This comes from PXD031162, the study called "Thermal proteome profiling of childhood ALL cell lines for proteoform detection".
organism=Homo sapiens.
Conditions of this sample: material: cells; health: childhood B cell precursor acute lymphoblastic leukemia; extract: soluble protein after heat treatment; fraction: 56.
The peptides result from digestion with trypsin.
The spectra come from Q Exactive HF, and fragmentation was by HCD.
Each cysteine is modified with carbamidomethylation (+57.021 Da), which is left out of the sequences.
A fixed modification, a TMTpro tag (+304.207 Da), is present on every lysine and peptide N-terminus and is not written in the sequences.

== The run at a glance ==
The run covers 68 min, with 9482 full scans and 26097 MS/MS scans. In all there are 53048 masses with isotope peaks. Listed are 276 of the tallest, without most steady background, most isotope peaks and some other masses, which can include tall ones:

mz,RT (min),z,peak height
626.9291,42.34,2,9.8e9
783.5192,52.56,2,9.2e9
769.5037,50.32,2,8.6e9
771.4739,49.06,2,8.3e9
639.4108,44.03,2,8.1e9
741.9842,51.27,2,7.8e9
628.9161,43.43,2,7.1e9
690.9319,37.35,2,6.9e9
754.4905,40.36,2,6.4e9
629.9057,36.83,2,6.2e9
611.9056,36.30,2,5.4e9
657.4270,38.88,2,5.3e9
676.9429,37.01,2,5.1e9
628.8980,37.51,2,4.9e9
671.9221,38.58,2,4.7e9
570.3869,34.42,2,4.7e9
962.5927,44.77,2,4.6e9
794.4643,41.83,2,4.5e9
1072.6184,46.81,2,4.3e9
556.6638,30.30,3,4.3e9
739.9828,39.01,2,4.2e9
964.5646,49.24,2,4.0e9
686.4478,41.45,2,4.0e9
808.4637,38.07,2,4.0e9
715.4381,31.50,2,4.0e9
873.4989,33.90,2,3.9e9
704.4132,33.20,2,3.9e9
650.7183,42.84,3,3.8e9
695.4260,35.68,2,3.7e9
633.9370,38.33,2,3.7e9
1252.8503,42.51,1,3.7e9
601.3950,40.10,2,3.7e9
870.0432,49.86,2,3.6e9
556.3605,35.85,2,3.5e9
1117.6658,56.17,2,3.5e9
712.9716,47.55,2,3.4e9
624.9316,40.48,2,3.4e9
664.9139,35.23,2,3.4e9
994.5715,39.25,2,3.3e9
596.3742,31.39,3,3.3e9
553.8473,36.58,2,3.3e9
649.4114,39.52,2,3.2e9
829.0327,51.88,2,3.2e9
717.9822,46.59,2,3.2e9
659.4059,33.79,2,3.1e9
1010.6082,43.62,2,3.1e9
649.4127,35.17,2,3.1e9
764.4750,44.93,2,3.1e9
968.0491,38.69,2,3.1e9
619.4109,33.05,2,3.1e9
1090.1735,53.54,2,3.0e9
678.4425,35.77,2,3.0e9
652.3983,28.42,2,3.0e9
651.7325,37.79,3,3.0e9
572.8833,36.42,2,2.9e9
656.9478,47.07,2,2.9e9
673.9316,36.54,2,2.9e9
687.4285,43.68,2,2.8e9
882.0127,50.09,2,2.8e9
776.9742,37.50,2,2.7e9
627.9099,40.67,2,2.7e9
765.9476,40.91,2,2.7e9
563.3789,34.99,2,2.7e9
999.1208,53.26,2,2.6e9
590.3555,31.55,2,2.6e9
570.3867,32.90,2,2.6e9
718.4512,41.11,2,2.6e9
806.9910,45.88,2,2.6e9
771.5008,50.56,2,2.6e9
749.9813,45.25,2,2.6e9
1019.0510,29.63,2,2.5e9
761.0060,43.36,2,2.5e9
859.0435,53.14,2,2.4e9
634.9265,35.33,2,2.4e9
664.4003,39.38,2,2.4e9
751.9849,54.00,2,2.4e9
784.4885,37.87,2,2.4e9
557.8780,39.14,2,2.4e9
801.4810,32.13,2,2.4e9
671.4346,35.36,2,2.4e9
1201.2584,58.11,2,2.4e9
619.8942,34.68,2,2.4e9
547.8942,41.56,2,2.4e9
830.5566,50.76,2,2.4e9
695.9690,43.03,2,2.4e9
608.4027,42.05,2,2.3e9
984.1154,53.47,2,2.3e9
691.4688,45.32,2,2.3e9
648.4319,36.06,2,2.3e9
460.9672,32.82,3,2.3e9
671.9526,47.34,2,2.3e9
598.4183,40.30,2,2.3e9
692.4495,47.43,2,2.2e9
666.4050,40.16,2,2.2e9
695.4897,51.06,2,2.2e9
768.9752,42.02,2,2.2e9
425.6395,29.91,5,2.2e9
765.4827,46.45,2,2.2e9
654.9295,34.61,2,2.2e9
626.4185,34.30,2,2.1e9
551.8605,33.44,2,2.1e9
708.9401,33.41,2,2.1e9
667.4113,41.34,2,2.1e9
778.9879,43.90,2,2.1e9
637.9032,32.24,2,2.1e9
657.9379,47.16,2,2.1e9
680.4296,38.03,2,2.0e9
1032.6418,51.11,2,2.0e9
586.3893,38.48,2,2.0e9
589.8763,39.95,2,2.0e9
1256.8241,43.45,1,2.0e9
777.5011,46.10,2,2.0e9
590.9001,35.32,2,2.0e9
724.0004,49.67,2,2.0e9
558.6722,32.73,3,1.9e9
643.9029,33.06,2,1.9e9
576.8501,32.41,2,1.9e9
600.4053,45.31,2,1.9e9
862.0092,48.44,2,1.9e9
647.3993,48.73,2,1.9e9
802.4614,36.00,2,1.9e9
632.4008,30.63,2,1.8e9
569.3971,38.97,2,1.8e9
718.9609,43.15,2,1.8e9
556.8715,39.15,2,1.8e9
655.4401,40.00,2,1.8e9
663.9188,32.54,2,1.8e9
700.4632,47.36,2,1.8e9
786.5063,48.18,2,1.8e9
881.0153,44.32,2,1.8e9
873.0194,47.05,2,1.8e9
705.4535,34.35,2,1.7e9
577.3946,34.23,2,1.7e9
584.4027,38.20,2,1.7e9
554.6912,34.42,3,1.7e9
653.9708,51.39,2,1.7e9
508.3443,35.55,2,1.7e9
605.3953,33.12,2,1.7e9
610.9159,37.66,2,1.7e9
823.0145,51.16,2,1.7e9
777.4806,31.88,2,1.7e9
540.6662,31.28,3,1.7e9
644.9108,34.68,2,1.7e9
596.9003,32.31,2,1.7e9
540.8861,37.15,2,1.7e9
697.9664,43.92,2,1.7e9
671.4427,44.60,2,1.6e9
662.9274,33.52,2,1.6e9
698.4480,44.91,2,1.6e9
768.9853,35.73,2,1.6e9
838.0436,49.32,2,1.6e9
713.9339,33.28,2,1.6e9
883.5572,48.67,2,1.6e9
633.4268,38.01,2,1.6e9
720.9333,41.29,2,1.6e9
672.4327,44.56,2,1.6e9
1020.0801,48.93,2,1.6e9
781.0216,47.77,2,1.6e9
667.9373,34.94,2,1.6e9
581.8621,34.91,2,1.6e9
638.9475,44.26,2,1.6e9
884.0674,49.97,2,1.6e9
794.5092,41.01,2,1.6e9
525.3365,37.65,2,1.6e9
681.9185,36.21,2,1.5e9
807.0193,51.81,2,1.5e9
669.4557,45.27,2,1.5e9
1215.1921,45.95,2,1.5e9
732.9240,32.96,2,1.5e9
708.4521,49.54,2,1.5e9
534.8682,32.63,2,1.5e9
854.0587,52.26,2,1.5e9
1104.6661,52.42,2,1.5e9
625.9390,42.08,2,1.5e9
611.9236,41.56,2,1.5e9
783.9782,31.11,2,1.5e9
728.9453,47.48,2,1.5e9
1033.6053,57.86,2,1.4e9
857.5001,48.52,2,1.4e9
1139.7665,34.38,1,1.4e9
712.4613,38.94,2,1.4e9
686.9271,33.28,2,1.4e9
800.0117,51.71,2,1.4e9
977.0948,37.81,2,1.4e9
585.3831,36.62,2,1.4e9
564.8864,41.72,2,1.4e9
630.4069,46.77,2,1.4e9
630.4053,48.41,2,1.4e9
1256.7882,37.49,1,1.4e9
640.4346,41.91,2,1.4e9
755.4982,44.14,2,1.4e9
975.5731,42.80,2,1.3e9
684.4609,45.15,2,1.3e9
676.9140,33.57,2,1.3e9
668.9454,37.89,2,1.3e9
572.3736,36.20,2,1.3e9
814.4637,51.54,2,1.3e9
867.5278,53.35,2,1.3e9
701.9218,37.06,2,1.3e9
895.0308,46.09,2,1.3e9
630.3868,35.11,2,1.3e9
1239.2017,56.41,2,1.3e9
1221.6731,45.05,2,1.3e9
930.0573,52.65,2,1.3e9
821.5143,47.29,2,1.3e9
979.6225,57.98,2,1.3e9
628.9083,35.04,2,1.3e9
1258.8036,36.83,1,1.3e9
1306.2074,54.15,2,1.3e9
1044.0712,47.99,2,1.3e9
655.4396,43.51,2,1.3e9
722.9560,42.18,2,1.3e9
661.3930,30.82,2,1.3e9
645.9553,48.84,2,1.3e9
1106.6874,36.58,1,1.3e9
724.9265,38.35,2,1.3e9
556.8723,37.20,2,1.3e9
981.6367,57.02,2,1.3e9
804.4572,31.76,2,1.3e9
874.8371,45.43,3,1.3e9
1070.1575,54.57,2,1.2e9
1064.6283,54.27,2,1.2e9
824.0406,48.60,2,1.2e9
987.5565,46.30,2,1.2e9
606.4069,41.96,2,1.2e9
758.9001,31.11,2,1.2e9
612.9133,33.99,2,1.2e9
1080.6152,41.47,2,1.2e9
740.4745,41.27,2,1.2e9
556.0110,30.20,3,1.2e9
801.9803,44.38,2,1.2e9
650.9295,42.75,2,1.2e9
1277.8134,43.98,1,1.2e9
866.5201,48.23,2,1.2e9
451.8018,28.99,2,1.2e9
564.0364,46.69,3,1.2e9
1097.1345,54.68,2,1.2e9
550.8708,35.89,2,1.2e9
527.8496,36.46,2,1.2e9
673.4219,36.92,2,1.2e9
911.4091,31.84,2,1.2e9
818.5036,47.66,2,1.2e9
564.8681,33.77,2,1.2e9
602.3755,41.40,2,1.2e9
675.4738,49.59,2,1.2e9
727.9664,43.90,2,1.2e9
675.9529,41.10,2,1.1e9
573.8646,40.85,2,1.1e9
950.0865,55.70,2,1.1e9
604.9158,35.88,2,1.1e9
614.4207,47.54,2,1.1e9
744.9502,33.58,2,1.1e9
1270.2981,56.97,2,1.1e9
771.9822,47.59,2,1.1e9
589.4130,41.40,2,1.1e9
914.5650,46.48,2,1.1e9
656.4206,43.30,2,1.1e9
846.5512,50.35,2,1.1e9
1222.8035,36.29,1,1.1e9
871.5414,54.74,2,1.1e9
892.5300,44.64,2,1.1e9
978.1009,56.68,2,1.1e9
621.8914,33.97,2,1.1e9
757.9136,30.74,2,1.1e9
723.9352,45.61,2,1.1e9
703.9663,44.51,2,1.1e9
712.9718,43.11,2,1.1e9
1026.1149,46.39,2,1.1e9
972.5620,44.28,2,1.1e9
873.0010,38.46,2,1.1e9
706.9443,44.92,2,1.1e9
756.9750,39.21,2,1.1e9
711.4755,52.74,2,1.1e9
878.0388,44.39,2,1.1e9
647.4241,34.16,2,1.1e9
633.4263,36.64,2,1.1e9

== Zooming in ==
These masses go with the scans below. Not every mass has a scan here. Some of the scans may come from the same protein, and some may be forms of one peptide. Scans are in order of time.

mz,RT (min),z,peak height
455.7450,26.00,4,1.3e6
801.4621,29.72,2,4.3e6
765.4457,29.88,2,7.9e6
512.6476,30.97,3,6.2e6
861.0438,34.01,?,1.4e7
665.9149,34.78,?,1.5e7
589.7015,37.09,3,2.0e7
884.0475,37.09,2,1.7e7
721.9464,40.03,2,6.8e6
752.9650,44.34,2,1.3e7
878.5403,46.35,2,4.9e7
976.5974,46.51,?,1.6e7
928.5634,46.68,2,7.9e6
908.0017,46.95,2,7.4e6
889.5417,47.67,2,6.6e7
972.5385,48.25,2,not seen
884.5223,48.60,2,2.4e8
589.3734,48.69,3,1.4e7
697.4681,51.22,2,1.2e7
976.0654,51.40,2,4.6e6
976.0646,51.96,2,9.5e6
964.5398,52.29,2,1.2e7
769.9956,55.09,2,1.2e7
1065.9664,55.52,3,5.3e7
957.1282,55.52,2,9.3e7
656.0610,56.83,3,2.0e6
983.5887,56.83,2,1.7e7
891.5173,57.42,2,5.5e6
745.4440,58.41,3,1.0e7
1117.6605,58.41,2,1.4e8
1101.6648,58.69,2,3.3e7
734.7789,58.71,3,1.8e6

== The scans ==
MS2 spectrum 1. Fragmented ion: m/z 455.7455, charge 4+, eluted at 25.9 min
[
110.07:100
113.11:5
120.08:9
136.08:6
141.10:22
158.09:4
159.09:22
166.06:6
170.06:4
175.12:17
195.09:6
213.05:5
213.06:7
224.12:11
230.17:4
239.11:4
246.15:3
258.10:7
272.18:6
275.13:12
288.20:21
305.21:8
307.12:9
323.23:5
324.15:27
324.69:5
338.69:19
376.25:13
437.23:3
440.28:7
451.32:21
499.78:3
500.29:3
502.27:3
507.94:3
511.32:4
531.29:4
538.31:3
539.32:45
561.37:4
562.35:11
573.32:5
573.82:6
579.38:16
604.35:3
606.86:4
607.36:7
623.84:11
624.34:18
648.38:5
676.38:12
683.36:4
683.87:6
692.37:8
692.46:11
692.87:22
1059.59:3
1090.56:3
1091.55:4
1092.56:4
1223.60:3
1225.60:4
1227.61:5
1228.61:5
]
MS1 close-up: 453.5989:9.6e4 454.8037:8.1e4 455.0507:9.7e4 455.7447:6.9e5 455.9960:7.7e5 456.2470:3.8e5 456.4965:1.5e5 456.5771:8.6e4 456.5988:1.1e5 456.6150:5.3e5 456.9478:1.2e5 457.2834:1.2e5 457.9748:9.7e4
Peptide candidates: no reliable match

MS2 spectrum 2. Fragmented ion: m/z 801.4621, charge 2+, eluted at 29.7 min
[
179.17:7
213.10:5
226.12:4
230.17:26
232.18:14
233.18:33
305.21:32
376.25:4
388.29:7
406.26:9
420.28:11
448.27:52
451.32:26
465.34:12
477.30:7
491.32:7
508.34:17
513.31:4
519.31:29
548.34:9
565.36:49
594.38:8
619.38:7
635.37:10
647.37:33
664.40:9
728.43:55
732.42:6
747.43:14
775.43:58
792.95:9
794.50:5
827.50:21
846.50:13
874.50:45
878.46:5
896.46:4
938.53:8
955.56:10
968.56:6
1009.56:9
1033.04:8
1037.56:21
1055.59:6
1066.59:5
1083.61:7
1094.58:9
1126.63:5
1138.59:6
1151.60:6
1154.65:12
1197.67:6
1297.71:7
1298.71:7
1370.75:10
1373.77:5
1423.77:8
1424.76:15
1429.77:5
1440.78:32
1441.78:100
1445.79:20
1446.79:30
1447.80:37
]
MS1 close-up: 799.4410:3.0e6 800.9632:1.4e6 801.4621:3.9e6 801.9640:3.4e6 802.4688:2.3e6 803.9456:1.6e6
Peptide candidates:
- E(me)AQQVYGGK (90%)
Source protein: Prostaglandin E synthase 2 (PTGES2, Q9H7Z7)
Peak assignments: y1 (451.32), y2 (508.34), y3 (565.36), y4 (728.43), y5 (827.50), y6 (955.56), y7 (1083.61), y8 (1154.65), b1 (448.27), b2 (519.31), b3 (647.37), b4 (775.43), b5 (874.50), b6 (1037.56), b7 (1094.58), b8 (1151.60), y3-17 (548.34), y6-17 (938.53), y7-17 (1066.59), a1 (420.28), a2 (491.32), a4 (747.43), a5 (846.50), a6 (1009.56), precursor-17^2 (792.95), cleaved tag (305.21)

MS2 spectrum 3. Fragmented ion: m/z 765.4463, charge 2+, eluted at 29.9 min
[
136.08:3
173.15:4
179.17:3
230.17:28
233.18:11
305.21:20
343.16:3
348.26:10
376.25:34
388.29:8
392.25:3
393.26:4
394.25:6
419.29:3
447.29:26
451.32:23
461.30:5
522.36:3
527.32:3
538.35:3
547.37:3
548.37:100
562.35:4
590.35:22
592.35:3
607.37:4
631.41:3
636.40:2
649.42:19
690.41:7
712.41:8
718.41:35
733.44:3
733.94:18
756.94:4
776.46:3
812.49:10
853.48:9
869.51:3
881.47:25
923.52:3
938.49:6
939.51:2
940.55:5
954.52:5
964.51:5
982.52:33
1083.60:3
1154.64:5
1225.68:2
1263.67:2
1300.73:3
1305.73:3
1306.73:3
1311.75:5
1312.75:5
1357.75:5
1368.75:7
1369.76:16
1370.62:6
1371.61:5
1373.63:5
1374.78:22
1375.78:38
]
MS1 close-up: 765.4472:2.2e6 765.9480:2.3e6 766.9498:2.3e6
Peptide candidates:
- AAE(me)QYTPK (90%)
Source protein: Fatty acid synthase (FASN, P49327)
Peak assignments: y1 (451.32), y2 (548.37), y3 (649.42), y4 (812.49), y5 (940.55), y6 (1083.60), y7 (1154.64), b1 (376.25), b2 (447.29), b3 (590.35), b4 (718.41), b5 (881.47), b6 (982.52), y3-18 (631.41), y5-17 (923.52), b6-18 (964.51), a1 (348.26), a2 (419.29), a3 (562.35), a4 (690.41), a5 (853.48), a6 (954.52), precursor-17^2 (756.94), int AE(me)Q (343.16), imm(Y) (136.08), cleaved tag (305.21)

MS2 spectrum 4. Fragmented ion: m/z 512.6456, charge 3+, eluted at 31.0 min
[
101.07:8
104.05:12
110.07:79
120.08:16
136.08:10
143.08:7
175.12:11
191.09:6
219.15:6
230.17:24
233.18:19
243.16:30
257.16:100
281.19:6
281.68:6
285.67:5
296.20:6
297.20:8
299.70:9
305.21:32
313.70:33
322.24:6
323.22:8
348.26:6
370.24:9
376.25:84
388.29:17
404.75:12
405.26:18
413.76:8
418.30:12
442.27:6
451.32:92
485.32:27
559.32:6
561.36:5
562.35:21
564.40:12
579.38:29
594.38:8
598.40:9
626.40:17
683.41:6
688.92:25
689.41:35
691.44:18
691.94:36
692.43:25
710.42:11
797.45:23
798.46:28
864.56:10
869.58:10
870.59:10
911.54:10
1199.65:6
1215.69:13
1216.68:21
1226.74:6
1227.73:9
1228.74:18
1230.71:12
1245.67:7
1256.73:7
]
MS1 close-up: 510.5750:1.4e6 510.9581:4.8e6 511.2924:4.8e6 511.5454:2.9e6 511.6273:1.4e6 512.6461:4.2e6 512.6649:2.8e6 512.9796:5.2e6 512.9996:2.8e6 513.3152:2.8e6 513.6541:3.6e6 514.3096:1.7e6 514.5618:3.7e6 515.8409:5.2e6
Peptide candidates:
- AHILSMQK (99%)
Source protein: Type II inositol 1,4,5-trisphosphate 5-phosphatase (INPP5B, P32019)
Peak assignments: y1 (451.32), y2 (579.38), y3 (710.42), y4 (797.45), b1 (376.25), b2^2 (257.16), b3 (626.40), b3^2 (313.70), b4^2 (370.24), b5^2 (413.76), y2-18 (561.36), y2-17 (562.35), y2-17^2 (281.68), b5-18^2 (404.75), a1 (348.26), a2 (485.32), a3 (598.40), imm(Q) (101.07), imm(M) (104.05), imm(H) (110.07), cleaved tag (305.21)

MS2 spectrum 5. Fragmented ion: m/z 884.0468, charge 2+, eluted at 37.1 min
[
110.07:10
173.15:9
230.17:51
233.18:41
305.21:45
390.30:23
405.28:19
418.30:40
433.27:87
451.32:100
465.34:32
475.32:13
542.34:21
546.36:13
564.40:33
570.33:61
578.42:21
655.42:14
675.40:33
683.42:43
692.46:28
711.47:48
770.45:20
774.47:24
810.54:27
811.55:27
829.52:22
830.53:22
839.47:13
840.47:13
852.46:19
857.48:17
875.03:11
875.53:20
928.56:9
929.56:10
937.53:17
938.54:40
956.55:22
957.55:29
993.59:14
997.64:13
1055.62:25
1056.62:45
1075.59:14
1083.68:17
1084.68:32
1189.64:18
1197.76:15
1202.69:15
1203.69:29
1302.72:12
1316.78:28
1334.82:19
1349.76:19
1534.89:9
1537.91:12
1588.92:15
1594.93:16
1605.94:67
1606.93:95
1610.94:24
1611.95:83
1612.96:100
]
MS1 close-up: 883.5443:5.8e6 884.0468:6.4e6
Peptide candidates:
- QHLSSVVFIK picked at isotope +1 (99%)
Source protein: Eukaryotic translation elongation factor 1 epsilon-1 (EEF1E1, O43324)
Peak assignments: y1 (451.32), y2 (564.40), y3 (711.47), y4 (810.54), y7 (1083.68), y7^2 (542.34), b1 (433.27), b2 (570.33), b3 (683.42), b4 (770.45), b5 (857.48), b6 (956.55), b7 (1055.62), b8 (1202.69), b5-18 (839.47), b6-18 (938.54), a1 (405.28), a3 (655.42), a6 (928.56), precursor-17^2 (875.03), imm(H) (110.07), cleaved tag (305.21), y4+i (811.55), b5-18+i (840.47), a6+i (929.56), b6+i (957.55), b7+i (1056.62), y7+i (1084.68), b8+i (1203.69)

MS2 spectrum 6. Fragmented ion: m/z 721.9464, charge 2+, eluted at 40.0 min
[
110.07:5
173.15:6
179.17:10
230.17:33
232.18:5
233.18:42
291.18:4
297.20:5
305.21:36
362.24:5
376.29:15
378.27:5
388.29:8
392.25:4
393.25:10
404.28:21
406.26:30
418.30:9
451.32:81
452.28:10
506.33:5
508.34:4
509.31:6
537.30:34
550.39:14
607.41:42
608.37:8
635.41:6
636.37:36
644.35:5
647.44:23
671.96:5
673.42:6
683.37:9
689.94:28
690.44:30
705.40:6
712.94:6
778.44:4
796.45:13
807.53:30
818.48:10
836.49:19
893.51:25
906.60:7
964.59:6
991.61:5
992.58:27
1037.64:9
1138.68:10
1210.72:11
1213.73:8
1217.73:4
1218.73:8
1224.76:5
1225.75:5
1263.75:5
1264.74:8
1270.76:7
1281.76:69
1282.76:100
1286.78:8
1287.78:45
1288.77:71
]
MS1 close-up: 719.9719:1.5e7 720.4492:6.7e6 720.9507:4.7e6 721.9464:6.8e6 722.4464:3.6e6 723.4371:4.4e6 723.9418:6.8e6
Peptide candidates:
- TMVSLGVK (98%)
Source protein: General transcription factor IIH subunit 1 (GTF2H1, P32780)
Peak assignments: y1 (451.32), y2 (550.39), y3 (607.41), y5 (807.53), y6 (906.60), y7 (1037.64), b1 (406.26), b2 (537.30), b3 (636.37), b5 (836.49), b6 (893.51), b7 (992.58), b4-18 (705.40), b5-18 (818.48), a1 (378.27), a2 (509.31), a7 (964.59), precursor-18^2 (712.94), cleaved tag (305.21)

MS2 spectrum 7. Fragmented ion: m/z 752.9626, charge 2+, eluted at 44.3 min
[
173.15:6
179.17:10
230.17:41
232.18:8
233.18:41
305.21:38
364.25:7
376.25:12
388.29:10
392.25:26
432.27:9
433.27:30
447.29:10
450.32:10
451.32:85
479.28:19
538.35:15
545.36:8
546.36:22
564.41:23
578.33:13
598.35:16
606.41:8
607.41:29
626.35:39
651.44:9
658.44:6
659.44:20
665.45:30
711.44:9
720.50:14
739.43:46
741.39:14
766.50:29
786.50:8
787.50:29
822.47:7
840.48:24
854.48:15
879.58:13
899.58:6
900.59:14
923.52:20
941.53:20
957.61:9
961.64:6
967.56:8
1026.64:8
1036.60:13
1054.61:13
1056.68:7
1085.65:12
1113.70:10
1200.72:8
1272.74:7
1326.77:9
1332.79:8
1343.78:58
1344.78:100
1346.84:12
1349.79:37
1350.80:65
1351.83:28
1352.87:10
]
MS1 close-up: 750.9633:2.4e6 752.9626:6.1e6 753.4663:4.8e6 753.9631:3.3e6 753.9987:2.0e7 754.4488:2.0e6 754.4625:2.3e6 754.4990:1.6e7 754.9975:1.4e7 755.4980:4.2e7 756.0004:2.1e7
Peptide candidates:
- AAMYLISK (90%)
Source protein: Prostaglandin E synthase 2 (PTGES2, Q9H7Z7)
Peak assignments: y1 (451.32), y2 (538.35), y3 (651.44), b1 (376.25), b2 (447.29), b3 (578.33), b4 (741.39), b5 (854.48), b6 (967.56), cleaved tag (305.21)

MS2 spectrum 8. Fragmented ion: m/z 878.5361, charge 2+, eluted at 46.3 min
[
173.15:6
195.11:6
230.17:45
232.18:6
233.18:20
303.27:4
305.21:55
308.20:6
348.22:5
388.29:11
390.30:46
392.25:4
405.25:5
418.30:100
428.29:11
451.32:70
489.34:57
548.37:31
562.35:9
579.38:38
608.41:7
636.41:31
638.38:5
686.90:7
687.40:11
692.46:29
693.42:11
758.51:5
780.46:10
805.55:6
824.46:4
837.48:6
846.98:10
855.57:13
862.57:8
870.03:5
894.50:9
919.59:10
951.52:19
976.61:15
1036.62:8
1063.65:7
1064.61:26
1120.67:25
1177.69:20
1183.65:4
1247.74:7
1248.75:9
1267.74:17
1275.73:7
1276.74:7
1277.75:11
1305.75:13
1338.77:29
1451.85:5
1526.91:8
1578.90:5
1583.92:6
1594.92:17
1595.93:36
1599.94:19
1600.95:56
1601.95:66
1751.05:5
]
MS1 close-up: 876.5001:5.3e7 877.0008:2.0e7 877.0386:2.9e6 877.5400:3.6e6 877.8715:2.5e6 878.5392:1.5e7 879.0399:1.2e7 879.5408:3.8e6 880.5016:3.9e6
Peptide candidates:
- IAFGSGGGLLQK (99%)
Source protein: Nicotinamide phosphoribosyltransferase (NAMPT, P43490)
Peak assignments: y1 (451.32), y2 (579.38), y3 (692.46), y4 (805.55), y5 (862.57), y6 (919.59), y7 (976.61), y8 (1063.65), y9 (1120.67), y10 (1267.74), y11 (1338.77), b1 (418.30), b2 (489.34), b3 (636.41), b5 (780.46), b6 (837.48), b7 (894.50), b8 (951.52), b9 (1064.61), b10 (1177.69), b11 (1305.75), y2-17 (562.35), a1 (390.30), a3 (608.41), a9 (1036.62), precursor-17^2 (870.03), cleaved tag (305.21)

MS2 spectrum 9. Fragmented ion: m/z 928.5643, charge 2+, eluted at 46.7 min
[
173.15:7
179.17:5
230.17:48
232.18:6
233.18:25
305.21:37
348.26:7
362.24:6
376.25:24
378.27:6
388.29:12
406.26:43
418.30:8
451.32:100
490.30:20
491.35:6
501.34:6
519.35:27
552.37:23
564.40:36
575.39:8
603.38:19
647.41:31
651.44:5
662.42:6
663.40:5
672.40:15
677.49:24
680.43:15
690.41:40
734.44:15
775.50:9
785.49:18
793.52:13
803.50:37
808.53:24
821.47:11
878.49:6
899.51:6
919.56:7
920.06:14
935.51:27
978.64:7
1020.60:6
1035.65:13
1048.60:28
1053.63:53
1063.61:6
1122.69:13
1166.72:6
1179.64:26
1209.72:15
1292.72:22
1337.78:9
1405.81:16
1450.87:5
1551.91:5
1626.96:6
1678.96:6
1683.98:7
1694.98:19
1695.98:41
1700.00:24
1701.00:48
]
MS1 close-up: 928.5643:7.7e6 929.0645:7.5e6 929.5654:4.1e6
Peptide candidates:
- ANLSLPYLQTK (99%)
Source protein: Centromere-associated protein E (CENPE, Q02224)
Peak assignments: y1 (451.32), y2 (552.37), y3 (680.43), y4 (793.52), y6 (1053.63), y7 (1166.72), b1 (376.25), b2 (490.30), b3 (603.38), b4 (690.41), b5 (803.50), b7 (1063.61), b10 (1405.81), y3-18 (662.42), y3-17 (663.40), y4-18 (775.50), b4-18 (672.40), b5-18 (785.49), a1 (348.26), a3 (575.39), precursor-18^2 (919.56), precursor-17^2 (920.06), cleaved tag (305.21)

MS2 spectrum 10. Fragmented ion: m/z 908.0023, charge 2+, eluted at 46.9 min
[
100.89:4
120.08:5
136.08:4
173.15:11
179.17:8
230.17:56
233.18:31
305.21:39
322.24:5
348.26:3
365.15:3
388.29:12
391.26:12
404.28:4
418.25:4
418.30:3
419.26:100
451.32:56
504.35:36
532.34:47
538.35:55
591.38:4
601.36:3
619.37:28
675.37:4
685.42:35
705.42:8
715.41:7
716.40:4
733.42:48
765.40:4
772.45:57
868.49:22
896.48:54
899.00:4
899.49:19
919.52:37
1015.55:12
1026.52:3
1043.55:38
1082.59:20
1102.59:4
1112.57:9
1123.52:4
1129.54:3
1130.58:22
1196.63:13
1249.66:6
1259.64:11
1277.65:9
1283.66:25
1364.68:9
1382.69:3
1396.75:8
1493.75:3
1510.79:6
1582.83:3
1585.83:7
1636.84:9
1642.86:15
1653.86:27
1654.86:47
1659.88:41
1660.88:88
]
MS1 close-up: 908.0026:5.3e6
Peptide candidates:
- NISNYFSFSK (99%)
Source protein: Neurobeachin-like protein 2 (NBEAL2, Q6ZNJ1)
Peak assignments: y1 (451.32), y2 (538.35), y3 (685.42), y4 (772.45), y5 (919.52), y6 (1082.59), y7 (1196.63), y8 (1283.66), y9 (1396.75), b1 (419.26), b2 (532.34), b3 (619.37), b4 (733.42), b5 (896.48), b6 (1043.55), b7 (1130.58), b8 (1277.65), b9 (1364.68), b3-18 (601.36), b4-18 (715.41), b4-17 (716.40), b6-17 (1026.52), b7-18 (1112.57), b8-18 (1259.64), a1 (391.26), a2 (504.35), a3 (591.38), a4 (705.42), a5 (868.49), a6 (1015.55), a7 (1102.59), a8 (1249.66), precursor-18^2 (899.00), precursor-17^2 (899.49), int SNY (365.15), imm(F) (120.08), imm(Y) (136.08), cleaved tag (305.21)

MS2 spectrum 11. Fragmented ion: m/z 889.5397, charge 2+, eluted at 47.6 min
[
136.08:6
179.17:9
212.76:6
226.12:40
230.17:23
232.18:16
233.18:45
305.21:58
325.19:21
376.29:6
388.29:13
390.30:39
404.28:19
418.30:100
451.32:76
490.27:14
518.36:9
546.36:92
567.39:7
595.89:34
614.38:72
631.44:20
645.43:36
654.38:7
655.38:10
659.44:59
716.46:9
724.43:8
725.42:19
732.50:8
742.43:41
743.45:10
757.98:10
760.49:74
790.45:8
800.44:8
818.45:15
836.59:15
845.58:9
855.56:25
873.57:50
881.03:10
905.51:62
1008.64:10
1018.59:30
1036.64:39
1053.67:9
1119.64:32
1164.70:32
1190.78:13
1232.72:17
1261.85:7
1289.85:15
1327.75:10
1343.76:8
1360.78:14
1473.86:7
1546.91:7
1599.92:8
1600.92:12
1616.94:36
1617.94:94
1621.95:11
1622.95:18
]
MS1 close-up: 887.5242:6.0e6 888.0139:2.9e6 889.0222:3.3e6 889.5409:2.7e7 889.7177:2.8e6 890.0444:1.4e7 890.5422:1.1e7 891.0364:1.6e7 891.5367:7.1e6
Peptide candidates:
- LQLTLYQYK (99%)
Source protein: Prostaglandin E synthase 2 (PTGES2, Q9H7Z7)
Peak assignments: y1 (451.32), y2 (614.38), y4 (905.51), y5 (1018.59), y6 (1119.64), y7 (1232.72), y8 (1360.78), b1 (418.30), b2 (546.36), b3 (659.44), b4 (760.49), b5 (873.57), b6 (1036.64), b7 (1164.70), b8 (1327.75), y3-18 (724.43), y3-17 (725.42), y8-17 (1343.76), b5-18 (855.56), a1 (390.30), a2 (518.36), a4 (732.50), a5 (845.58), a6 (1008.64), precursor-17^2 (881.03), imm(Y) (136.08), cleaved tag (305.21)

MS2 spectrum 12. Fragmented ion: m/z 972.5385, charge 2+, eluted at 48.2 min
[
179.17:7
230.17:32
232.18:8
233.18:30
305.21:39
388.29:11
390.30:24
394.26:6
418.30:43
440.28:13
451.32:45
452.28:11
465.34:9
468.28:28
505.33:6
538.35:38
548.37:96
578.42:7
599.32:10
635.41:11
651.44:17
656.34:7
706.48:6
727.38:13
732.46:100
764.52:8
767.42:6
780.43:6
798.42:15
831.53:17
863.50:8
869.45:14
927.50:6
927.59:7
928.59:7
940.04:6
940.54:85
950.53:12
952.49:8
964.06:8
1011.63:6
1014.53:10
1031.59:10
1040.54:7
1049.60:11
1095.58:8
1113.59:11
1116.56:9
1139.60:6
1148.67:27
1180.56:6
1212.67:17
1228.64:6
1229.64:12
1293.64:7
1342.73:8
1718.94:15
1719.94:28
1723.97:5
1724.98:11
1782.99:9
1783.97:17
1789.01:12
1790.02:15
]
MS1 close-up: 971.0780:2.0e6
Peptide candidates:
- YMGAAAM(ox)YLISK picked at isotope +1 (99%)
Source protein: Prostaglandin E synthase 2 (PTGES2, Q9H7Z7)
Peak assignments: y1 (451.32), y2 (538.35), y3 (651.44), y4 (764.52), y5 (927.59), b1 (468.28), b2 (599.32), b3 (656.34), b4 (727.38), b5 (798.42), b6 (869.45), b7-64 (952.49), b9-64 (1228.64), a1 (440.28), precursor-64^2 (940.04), cleaved tag (305.21), y5+i (928.59), precursor-64^2+i (940.54), b9-64+i (1229.64)

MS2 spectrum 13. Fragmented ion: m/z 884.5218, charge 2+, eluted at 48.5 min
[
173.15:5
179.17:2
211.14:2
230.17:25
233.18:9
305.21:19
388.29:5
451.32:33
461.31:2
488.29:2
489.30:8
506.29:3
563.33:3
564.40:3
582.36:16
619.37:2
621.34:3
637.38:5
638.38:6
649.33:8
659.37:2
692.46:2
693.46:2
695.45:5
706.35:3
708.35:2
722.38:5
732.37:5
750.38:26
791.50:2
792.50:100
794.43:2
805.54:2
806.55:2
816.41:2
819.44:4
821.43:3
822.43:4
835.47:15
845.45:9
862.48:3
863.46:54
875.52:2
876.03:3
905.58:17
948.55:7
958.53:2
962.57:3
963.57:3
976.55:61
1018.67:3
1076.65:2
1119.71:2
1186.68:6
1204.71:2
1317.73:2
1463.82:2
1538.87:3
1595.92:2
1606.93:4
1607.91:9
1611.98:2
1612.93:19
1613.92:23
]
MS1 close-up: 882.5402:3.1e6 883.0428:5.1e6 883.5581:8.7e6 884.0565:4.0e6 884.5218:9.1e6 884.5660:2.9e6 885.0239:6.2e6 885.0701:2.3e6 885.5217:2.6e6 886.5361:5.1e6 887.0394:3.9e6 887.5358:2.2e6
Peptide candidates:
- PSCTIIPLMK (99%)
Source protein: Fatty acid synthase (FASN, P49327)
Peak assignments: y1 (451.32), y2 (582.36), y3 (695.45), y4 (792.50), y5 (905.58), y6 (1018.67), y7 (1119.71), b2 (489.30), b3 (649.33), b4 (750.38), b5 (863.46), b6 (976.55), b8 (1186.68), b9 (1317.73), b4-18 (732.37), b5-18 (845.45), b6-18 (958.53), a2 (461.31), a3 (621.34), a4 (722.38), a5 (835.47), a6 (948.55), precursor-18^2 (875.52), int IP (211.14), cleaved tag (305.21), precursor-18^2+i (876.03)

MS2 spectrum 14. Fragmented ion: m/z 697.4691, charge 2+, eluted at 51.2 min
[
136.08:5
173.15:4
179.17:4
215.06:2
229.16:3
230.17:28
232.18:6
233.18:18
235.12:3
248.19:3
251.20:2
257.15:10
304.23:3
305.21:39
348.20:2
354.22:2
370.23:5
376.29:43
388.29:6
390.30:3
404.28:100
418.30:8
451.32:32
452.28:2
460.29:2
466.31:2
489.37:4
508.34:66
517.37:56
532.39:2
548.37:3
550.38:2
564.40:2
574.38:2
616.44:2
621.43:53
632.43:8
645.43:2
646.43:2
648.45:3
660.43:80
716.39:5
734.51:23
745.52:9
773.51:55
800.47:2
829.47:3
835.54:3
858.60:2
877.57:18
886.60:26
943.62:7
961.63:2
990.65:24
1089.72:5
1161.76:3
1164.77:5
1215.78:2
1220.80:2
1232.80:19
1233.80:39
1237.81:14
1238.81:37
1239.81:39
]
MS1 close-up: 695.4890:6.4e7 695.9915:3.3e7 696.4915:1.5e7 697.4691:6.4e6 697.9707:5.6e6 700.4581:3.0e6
Peptide candidates:
- VLE(me)ILGK (90%)
Source protein: Nicotinamide phosphoribosyltransferase (NAMPT, P43490)
Peak assignments: y1 (451.32), y2 (508.34), y3 (621.43), y4 (734.51), y5 (877.57), y6 (990.65), b1 (404.28), b2 (517.37), b3 (660.43), b4 (773.51), b5 (886.60), b6 (943.62), a1 (376.29), a2 (489.37), a3 (632.43), a4 (745.52), a5 (858.60), int LE(me)-28 (229.16), int LE(me) (257.15), int LE(me)I (370.23), cleaved tag (305.21)

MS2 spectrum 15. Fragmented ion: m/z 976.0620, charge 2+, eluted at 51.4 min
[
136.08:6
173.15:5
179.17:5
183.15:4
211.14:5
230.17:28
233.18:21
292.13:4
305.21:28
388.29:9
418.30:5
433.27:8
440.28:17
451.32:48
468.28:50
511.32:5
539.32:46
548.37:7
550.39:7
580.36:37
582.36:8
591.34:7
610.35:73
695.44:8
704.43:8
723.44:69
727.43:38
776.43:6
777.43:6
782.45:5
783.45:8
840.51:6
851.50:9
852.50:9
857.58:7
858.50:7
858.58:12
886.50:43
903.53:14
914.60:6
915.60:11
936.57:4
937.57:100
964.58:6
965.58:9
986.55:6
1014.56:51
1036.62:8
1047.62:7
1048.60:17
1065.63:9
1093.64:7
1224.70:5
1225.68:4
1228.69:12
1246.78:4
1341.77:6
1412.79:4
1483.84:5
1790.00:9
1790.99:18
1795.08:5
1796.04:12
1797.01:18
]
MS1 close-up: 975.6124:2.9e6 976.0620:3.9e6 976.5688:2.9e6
Peptide candidates: unknown

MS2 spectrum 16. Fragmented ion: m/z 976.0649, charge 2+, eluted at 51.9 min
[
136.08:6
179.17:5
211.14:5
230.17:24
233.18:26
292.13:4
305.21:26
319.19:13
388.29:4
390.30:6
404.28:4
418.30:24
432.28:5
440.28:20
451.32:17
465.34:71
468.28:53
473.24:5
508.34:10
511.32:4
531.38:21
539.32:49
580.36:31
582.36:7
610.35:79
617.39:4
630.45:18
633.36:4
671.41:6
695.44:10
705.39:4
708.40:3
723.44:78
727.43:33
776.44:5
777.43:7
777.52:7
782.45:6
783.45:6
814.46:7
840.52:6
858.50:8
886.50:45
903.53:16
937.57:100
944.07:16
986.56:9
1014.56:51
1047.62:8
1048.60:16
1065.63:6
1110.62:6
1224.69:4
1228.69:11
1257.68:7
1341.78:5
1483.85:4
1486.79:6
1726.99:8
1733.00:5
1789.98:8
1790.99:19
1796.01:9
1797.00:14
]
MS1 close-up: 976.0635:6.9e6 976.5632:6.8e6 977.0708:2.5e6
Peptide candidates: no peptide assigned

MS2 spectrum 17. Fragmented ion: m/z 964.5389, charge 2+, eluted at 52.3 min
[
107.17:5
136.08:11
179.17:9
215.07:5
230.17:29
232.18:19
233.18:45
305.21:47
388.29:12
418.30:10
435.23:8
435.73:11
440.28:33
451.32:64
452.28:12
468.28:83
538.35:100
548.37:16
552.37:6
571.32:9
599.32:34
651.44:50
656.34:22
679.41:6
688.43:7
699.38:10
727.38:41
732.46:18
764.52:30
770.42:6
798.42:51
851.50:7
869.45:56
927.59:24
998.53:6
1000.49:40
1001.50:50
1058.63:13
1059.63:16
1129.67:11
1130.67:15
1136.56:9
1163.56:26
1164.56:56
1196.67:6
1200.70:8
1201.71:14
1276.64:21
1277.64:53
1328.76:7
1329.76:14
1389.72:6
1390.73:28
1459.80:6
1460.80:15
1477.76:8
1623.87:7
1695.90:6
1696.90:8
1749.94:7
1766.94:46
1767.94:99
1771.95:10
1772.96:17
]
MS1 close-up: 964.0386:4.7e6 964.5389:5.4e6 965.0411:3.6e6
Peptide candidates:
- YMGAAAMYLISK picked at isotope +1 (99%)
Source protein: Prostaglandin E synthase 2 (PTGES2, Q9H7Z7)
Peak assignments: y1 (451.32), y2 (538.35), y3 (651.44), y4 (764.52), y5 (927.59), y6 (1058.63), y7 (1129.67), y8 (1200.70), y10 (1328.76), y11 (1459.80), b1 (468.28), b2 (599.32), b3 (656.34), b4 (727.38), b5 (798.42), b6 (869.45), b7 (1000.49), b8 (1163.56), b9 (1276.64), b10 (1389.72), a1 (440.28), a2 (571.32), a4 (699.38), a5 (770.42), imm(Y) (136.08), cleaved tag (305.21), b7+i (1001.50), y6+i (1059.63), y7+i (1130.67), b8+i (1164.56), y8+i (1201.71), b9+i (1277.64), y10+i (1329.76), b10+i (1390.73), y11+i (1460.80)

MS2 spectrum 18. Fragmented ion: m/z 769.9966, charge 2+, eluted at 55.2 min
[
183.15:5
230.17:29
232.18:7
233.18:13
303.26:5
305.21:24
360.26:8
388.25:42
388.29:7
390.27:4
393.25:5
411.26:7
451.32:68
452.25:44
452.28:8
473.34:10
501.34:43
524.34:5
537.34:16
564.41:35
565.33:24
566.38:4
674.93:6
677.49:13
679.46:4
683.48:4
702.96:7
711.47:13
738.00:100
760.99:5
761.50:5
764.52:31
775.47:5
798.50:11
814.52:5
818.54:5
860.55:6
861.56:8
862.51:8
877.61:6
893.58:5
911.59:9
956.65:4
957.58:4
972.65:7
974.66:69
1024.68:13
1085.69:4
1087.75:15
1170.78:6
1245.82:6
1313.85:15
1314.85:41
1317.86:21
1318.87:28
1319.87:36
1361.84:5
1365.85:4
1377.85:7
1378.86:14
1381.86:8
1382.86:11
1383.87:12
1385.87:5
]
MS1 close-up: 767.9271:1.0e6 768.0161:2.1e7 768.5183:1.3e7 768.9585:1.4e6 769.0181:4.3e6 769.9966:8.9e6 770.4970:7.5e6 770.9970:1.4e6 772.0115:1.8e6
Peptide candidates:
- M(ox)LPLSLLK (99%)
Source protein: U6 snRNA-associated Sm-like protein LSm4 (LSM4, Q9Y4Z0)
Peak assignments: y1 (451.32), y2 (564.41), y3 (677.49), y4 (764.52), y5 (877.61), y6 (974.66), y7 (1087.75), b1 (452.25), b2 (565.33), b4 (775.47), b5 (862.51), y6-18 (956.65), b2-64 (501.34), b4-64 (711.47), b5-64 (798.50), b6-64 (911.59), b6-18 (957.58), b7-64 (1024.68), a2 (537.34), precursor-64^2 (738.00), precursor-18^2 (760.99), int LPLS (411.26), int PLSLL (524.34), cleaved tag (305.21), precursor-18^2+i (761.50)

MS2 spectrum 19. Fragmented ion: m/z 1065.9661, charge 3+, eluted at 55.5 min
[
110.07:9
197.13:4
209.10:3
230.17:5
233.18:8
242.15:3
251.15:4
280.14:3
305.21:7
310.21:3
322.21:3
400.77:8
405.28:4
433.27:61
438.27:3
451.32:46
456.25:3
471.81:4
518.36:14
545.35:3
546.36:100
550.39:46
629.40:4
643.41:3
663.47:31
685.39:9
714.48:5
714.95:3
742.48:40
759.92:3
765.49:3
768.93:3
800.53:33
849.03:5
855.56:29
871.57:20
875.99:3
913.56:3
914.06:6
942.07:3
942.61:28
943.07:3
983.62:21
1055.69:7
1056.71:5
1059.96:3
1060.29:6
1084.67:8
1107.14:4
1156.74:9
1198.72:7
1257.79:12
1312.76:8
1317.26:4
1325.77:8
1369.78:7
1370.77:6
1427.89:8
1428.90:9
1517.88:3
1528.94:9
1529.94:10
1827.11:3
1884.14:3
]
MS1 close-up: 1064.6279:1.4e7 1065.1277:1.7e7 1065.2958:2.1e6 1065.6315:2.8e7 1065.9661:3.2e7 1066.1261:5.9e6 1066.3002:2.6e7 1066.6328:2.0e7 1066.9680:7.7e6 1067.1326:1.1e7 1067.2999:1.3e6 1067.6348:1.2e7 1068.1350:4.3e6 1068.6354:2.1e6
Peptide candidates:
- QIPVLQTNNGPSLTGLTTIAAHLVK picked at isotope +1 (90%)
Source protein: Eukaryotic translation elongation factor 1 epsilon-1 (EEF1E1, O43324)
Peak assignments: y1 (451.32), y2 (550.39), y3 (663.47), y4 (800.53), y4^2 (400.77), y5 (871.57), y6 (942.61), y6^2 (471.81), y7 (1055.69), y8 (1156.74), y9 (1257.79), y9^2 (629.40), y11 (1427.89), y12 (1528.94), y15^2 (913.56), y16^2 (942.07), b1 (433.27), b2 (546.36), b3 (643.41), b4 (742.48), b5 (855.56), b6 (983.62), b7 (1084.67), b8 (1198.72), b9 (1312.76), b10 (1369.78), a1 (405.28), a2 (518.36), a4 (714.48), precursor-17^3 (1059.96), int PV (197.13), int AH (209.10), int LQ (242.15), int HL (251.15), int AAH (280.14), int IPV (310.21), int PVLQ (438.27), int PSLTG (456.25), imm(H) (110.07), cleaved tag (305.21), y15^2+i (914.06), precursor-17^3+i (1060.29), y11+i (1428.90), y12+i (1529.94)

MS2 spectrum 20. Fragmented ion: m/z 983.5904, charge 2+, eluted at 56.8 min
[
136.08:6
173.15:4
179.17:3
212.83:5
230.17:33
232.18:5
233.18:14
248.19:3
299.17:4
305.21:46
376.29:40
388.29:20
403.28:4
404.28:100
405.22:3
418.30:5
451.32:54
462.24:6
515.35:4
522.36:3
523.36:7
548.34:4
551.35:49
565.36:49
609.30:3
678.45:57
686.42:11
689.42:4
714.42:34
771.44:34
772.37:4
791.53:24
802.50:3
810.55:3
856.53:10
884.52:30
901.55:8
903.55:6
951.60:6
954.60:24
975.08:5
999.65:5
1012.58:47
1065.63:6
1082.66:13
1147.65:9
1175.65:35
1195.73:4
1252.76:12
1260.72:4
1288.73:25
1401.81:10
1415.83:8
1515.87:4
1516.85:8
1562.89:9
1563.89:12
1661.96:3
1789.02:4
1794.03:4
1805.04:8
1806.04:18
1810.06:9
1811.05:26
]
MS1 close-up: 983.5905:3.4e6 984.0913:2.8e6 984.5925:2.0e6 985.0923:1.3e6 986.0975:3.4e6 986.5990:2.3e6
Peptide candidates:
- VFYGLQYILNK (99%)
Source protein: Nicotinamide phosphoribosyltransferase (NAMPT, P43490)
Peak assignments: y1 (451.32), y2 (565.36), y3 (678.45), y4 (791.53), y5 (954.60), y6 (1082.66), y7 (1195.73), y8 (1252.76), y9 (1415.83), y10 (1562.89), b1 (404.28), b2 (551.35), b3 (714.42), b4 (771.44), b5 (884.52), b6 (1012.58), b7 (1175.65), b8 (1288.73), b9 (1401.81), y2-17 (548.34), y6-17 (1065.63), a1 (376.29), a2 (523.36), a3 (686.42), a5 (856.53), a7 (1147.65), precursor-17^2 (975.08), int GLQ (299.17), int LQY (405.22), int YGLQ (462.24), imm(Y) (136.08), cleaved tag (305.21), y10+i (1563.89)

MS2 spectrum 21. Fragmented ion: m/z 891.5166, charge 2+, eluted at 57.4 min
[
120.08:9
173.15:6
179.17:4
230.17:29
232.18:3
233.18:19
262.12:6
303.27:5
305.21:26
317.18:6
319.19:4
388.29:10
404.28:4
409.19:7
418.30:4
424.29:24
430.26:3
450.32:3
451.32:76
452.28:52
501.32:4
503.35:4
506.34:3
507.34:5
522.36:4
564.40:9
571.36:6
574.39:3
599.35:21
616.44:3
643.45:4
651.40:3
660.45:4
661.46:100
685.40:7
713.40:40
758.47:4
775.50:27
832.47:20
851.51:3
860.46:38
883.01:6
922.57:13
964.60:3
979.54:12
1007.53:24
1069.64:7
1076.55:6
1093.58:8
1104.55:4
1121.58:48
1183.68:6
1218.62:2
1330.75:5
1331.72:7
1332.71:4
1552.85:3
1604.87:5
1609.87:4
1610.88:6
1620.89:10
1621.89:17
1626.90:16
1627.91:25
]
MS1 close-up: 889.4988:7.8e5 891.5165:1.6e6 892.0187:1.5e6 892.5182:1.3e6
Peptide candidates:
- FFNFFNPLK (99%)
Source protein: Nucleosome assembly protein 1-like 4 (NAP1L4, Q99733)
Peak assignments: y1 (451.32), y2 (564.40), y3 (661.46), y4 (775.50), y5 (922.57), y6 (1069.64), y7 (1183.68), y8 (1330.75), b1 (452.28), b2 (599.35), b3 (713.40), b4 (860.46), b5 (1007.53), b6 (1121.58), b7 (1218.62), b8 (1331.72), y3-18 (643.45), y4-17 (758.47), b6-17 (1104.55), a1 (424.29), a2 (571.36), a3 (685.40), a4 (832.47), a5 (979.54), a6 (1093.58), precursor-17^2 (883.01), int FN (262.12), int FNF (409.19), imm(F) (120.08), cleaved tag (305.21)

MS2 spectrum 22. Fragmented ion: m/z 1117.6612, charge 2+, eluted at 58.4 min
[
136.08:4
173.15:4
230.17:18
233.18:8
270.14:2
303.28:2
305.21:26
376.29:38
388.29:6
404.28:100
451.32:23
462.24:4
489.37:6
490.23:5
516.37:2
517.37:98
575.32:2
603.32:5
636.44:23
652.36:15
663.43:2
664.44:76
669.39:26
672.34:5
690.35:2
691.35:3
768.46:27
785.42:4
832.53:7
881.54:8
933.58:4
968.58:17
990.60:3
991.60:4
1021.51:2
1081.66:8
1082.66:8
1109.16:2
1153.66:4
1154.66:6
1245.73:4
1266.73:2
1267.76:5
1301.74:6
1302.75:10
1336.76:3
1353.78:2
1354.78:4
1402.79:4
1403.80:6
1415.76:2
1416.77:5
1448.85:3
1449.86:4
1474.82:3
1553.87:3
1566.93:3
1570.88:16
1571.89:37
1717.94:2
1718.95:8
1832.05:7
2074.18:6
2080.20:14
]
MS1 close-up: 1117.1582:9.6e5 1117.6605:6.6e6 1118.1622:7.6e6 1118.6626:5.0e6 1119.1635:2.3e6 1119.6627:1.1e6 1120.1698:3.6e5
Peptide candidates:
- VLFPATGYLSIVW(diox)K (90%)
Source protein: Fatty acid synthase (FASN, P49327)
Peak assignments: y1 (451.32), y2 (669.39), y3 (768.46), y4 (881.54), y5 (968.58), y6 (1081.66), y8 (1301.74), y9 (1402.79), y11 (1570.88), y12 (1717.94), b1 (404.28), b2 (517.37), b3 (664.44), b5 (832.53), b6 (933.58), b7 (990.60), b8 (1153.66), b9 (1266.73), b10 (1353.78), y2-17 (652.36), y11-17 (1553.87), b11-18 (1448.85), a1 (376.29), a2 (489.37), a3 (636.44), precursor-17^2 (1109.16), int PAT (270.14), int PATGY (490.23), int PATGYL (603.32), imm(Y) (136.08), cleaved tag (305.21), b7+i (991.60), y6+i (1082.66), y9+i (1403.80), b11-18+i (1449.86)

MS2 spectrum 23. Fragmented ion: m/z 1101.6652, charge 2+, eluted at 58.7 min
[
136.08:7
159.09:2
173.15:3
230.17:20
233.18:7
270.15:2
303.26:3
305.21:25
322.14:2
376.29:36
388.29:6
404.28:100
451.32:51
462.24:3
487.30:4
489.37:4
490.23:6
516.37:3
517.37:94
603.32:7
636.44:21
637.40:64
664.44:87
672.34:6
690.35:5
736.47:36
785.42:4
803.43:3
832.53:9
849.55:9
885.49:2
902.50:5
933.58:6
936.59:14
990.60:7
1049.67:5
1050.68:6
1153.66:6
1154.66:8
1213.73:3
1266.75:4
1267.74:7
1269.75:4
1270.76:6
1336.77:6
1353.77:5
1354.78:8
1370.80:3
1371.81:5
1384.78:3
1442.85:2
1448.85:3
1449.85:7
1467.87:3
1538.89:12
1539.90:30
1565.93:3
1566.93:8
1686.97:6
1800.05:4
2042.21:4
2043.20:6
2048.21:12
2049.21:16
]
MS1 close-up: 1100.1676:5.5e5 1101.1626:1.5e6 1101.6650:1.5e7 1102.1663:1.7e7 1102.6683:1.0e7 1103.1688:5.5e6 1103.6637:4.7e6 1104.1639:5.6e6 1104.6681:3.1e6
Relative to scan 22, the neutral mass is about 31.99 Da lighter. Shared peaks include that scan's b3, b5, b6, b7, b8, b9, b10 and y1. Moved by the same mass: scan 22's y2 to 637.40, y3 to 736.47, y4 to 849.55, y5 to 936.59, y6 to 1049.67.
Peptide candidates:
- VLFPATGYLSIVWK (99%)
Source protein: Fatty acid synthase (FASN, P49327)
Peak assignments: y1 (451.32), y2 (637.40), y3 (736.47), y4 (849.55), y5 (936.59), y6 (1049.67), y8 (1269.75), y9 (1370.80), y11 (1538.89), b1 (404.28), b2 (517.37), b3 (664.44), b5 (832.53), b6 (933.58), b7 (990.60), b8 (1153.66), b9 (1266.75), b10 (1353.77), b12 (1565.93), b11-18 (1448.85), a1 (376.29), a2 (489.37), a3 (636.44), int PAT (270.15), int TGY (322.14), int PATGY (490.23), int PATGYL (603.32), imm(Y) (136.08), imm(W) (159.09), cleaved tag (305.21), y6+i (1050.68), b8+i (1154.66), y9+i (1371.81)

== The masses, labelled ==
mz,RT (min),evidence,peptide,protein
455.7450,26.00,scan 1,unknown,-
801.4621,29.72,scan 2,E(me)AQQVYGGK,PTGES2
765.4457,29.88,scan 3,AAE(me)QYTPK,FASN
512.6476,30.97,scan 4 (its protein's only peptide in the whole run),AHILSMQK,INPP5B (rests on one peptide)
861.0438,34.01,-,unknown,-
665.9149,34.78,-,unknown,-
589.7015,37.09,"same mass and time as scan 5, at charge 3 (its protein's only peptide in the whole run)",QHLSSVVFIK picked at isotope +1,EEF1E1 (rests on one peptide)
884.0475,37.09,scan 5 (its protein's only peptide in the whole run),QHLSSVVFIK picked at isotope +1,EEF1E1 (rests on one peptide)
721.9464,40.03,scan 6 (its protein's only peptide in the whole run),TMVSLGVK,GTF2H1 (rests on one peptide)
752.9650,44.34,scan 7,AAMYLISK,PTGES2
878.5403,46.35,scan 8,IAFGSGGGLLQK,NAMPT
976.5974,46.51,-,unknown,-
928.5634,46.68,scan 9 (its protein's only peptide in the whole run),ANLSLPYLQTK,CENPE (rests on one peptide)
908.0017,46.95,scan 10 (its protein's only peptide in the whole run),NISNYFSFSK,NBEAL2 (rests on one peptide)
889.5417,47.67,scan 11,LQLTLYQYK,PTGES2
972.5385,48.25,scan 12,YMGAAAM(ox)YLISK picked at isotope +1,PTGES2
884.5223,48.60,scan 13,PSCTIIPLMK,FASN
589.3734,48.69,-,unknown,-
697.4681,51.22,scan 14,VLE(me)ILGK,NAMPT
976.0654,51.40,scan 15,unknown,-
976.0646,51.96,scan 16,unknown,-
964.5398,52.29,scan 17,YMGAAAMYLISK picked at isotope +1,PTGES2
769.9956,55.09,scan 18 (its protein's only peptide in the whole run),M(ox)LPLSLLK,LSM4 (rests on one peptide)
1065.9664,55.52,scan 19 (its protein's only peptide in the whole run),QIPVLQTNNGPSLTGLTTIAAHLVK picked at isotope +1,EEF1E1 (rests on one peptide)
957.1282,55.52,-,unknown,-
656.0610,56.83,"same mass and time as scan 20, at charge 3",VFYGLQYILNK,NAMPT
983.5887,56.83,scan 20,VFYGLQYILNK,NAMPT
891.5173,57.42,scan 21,FFNFFNPLK,NAP1L4
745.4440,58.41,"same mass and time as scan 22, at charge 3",VLFPATGYLSIVW(diox)K,FASN
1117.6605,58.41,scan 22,VLFPATGYLSIVW(diox)K,FASN
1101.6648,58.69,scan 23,VLFPATGYLSIVWK,FASN
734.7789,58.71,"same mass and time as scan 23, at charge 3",VLFPATGYLSIVWK,FASN

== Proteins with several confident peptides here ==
- Scans 2, 7, 11, 12 and 17: 4 peptides of Prostaglandin E synthase 2 (PTGES2, Q9H7Z7). These scans cover residues 100-108, 217-225 and 280-291 of its 377 residues.
- Scans 3, 13, 22 and 23: 3 peptides of Fatty acid synthase (FASN, P49327). These scans cover residues 777-786, 884-897 and 2429-2436 of its 2511 residues.
- Scans 5 and 19: 2 peptides of Eukaryotic translation elongation factor 1 epsilon-1 (EEF1E1, O43324). These scans cover residues 29-53 and 157-166 of its 174 residues.
- Scans 8, 14 and 20: 3 peptides of Nicotinamide phosphoribosyltransferase (NAMPT, P43490). These scans cover residues 58-68, 324-330 and 378-389 of its 491 residues.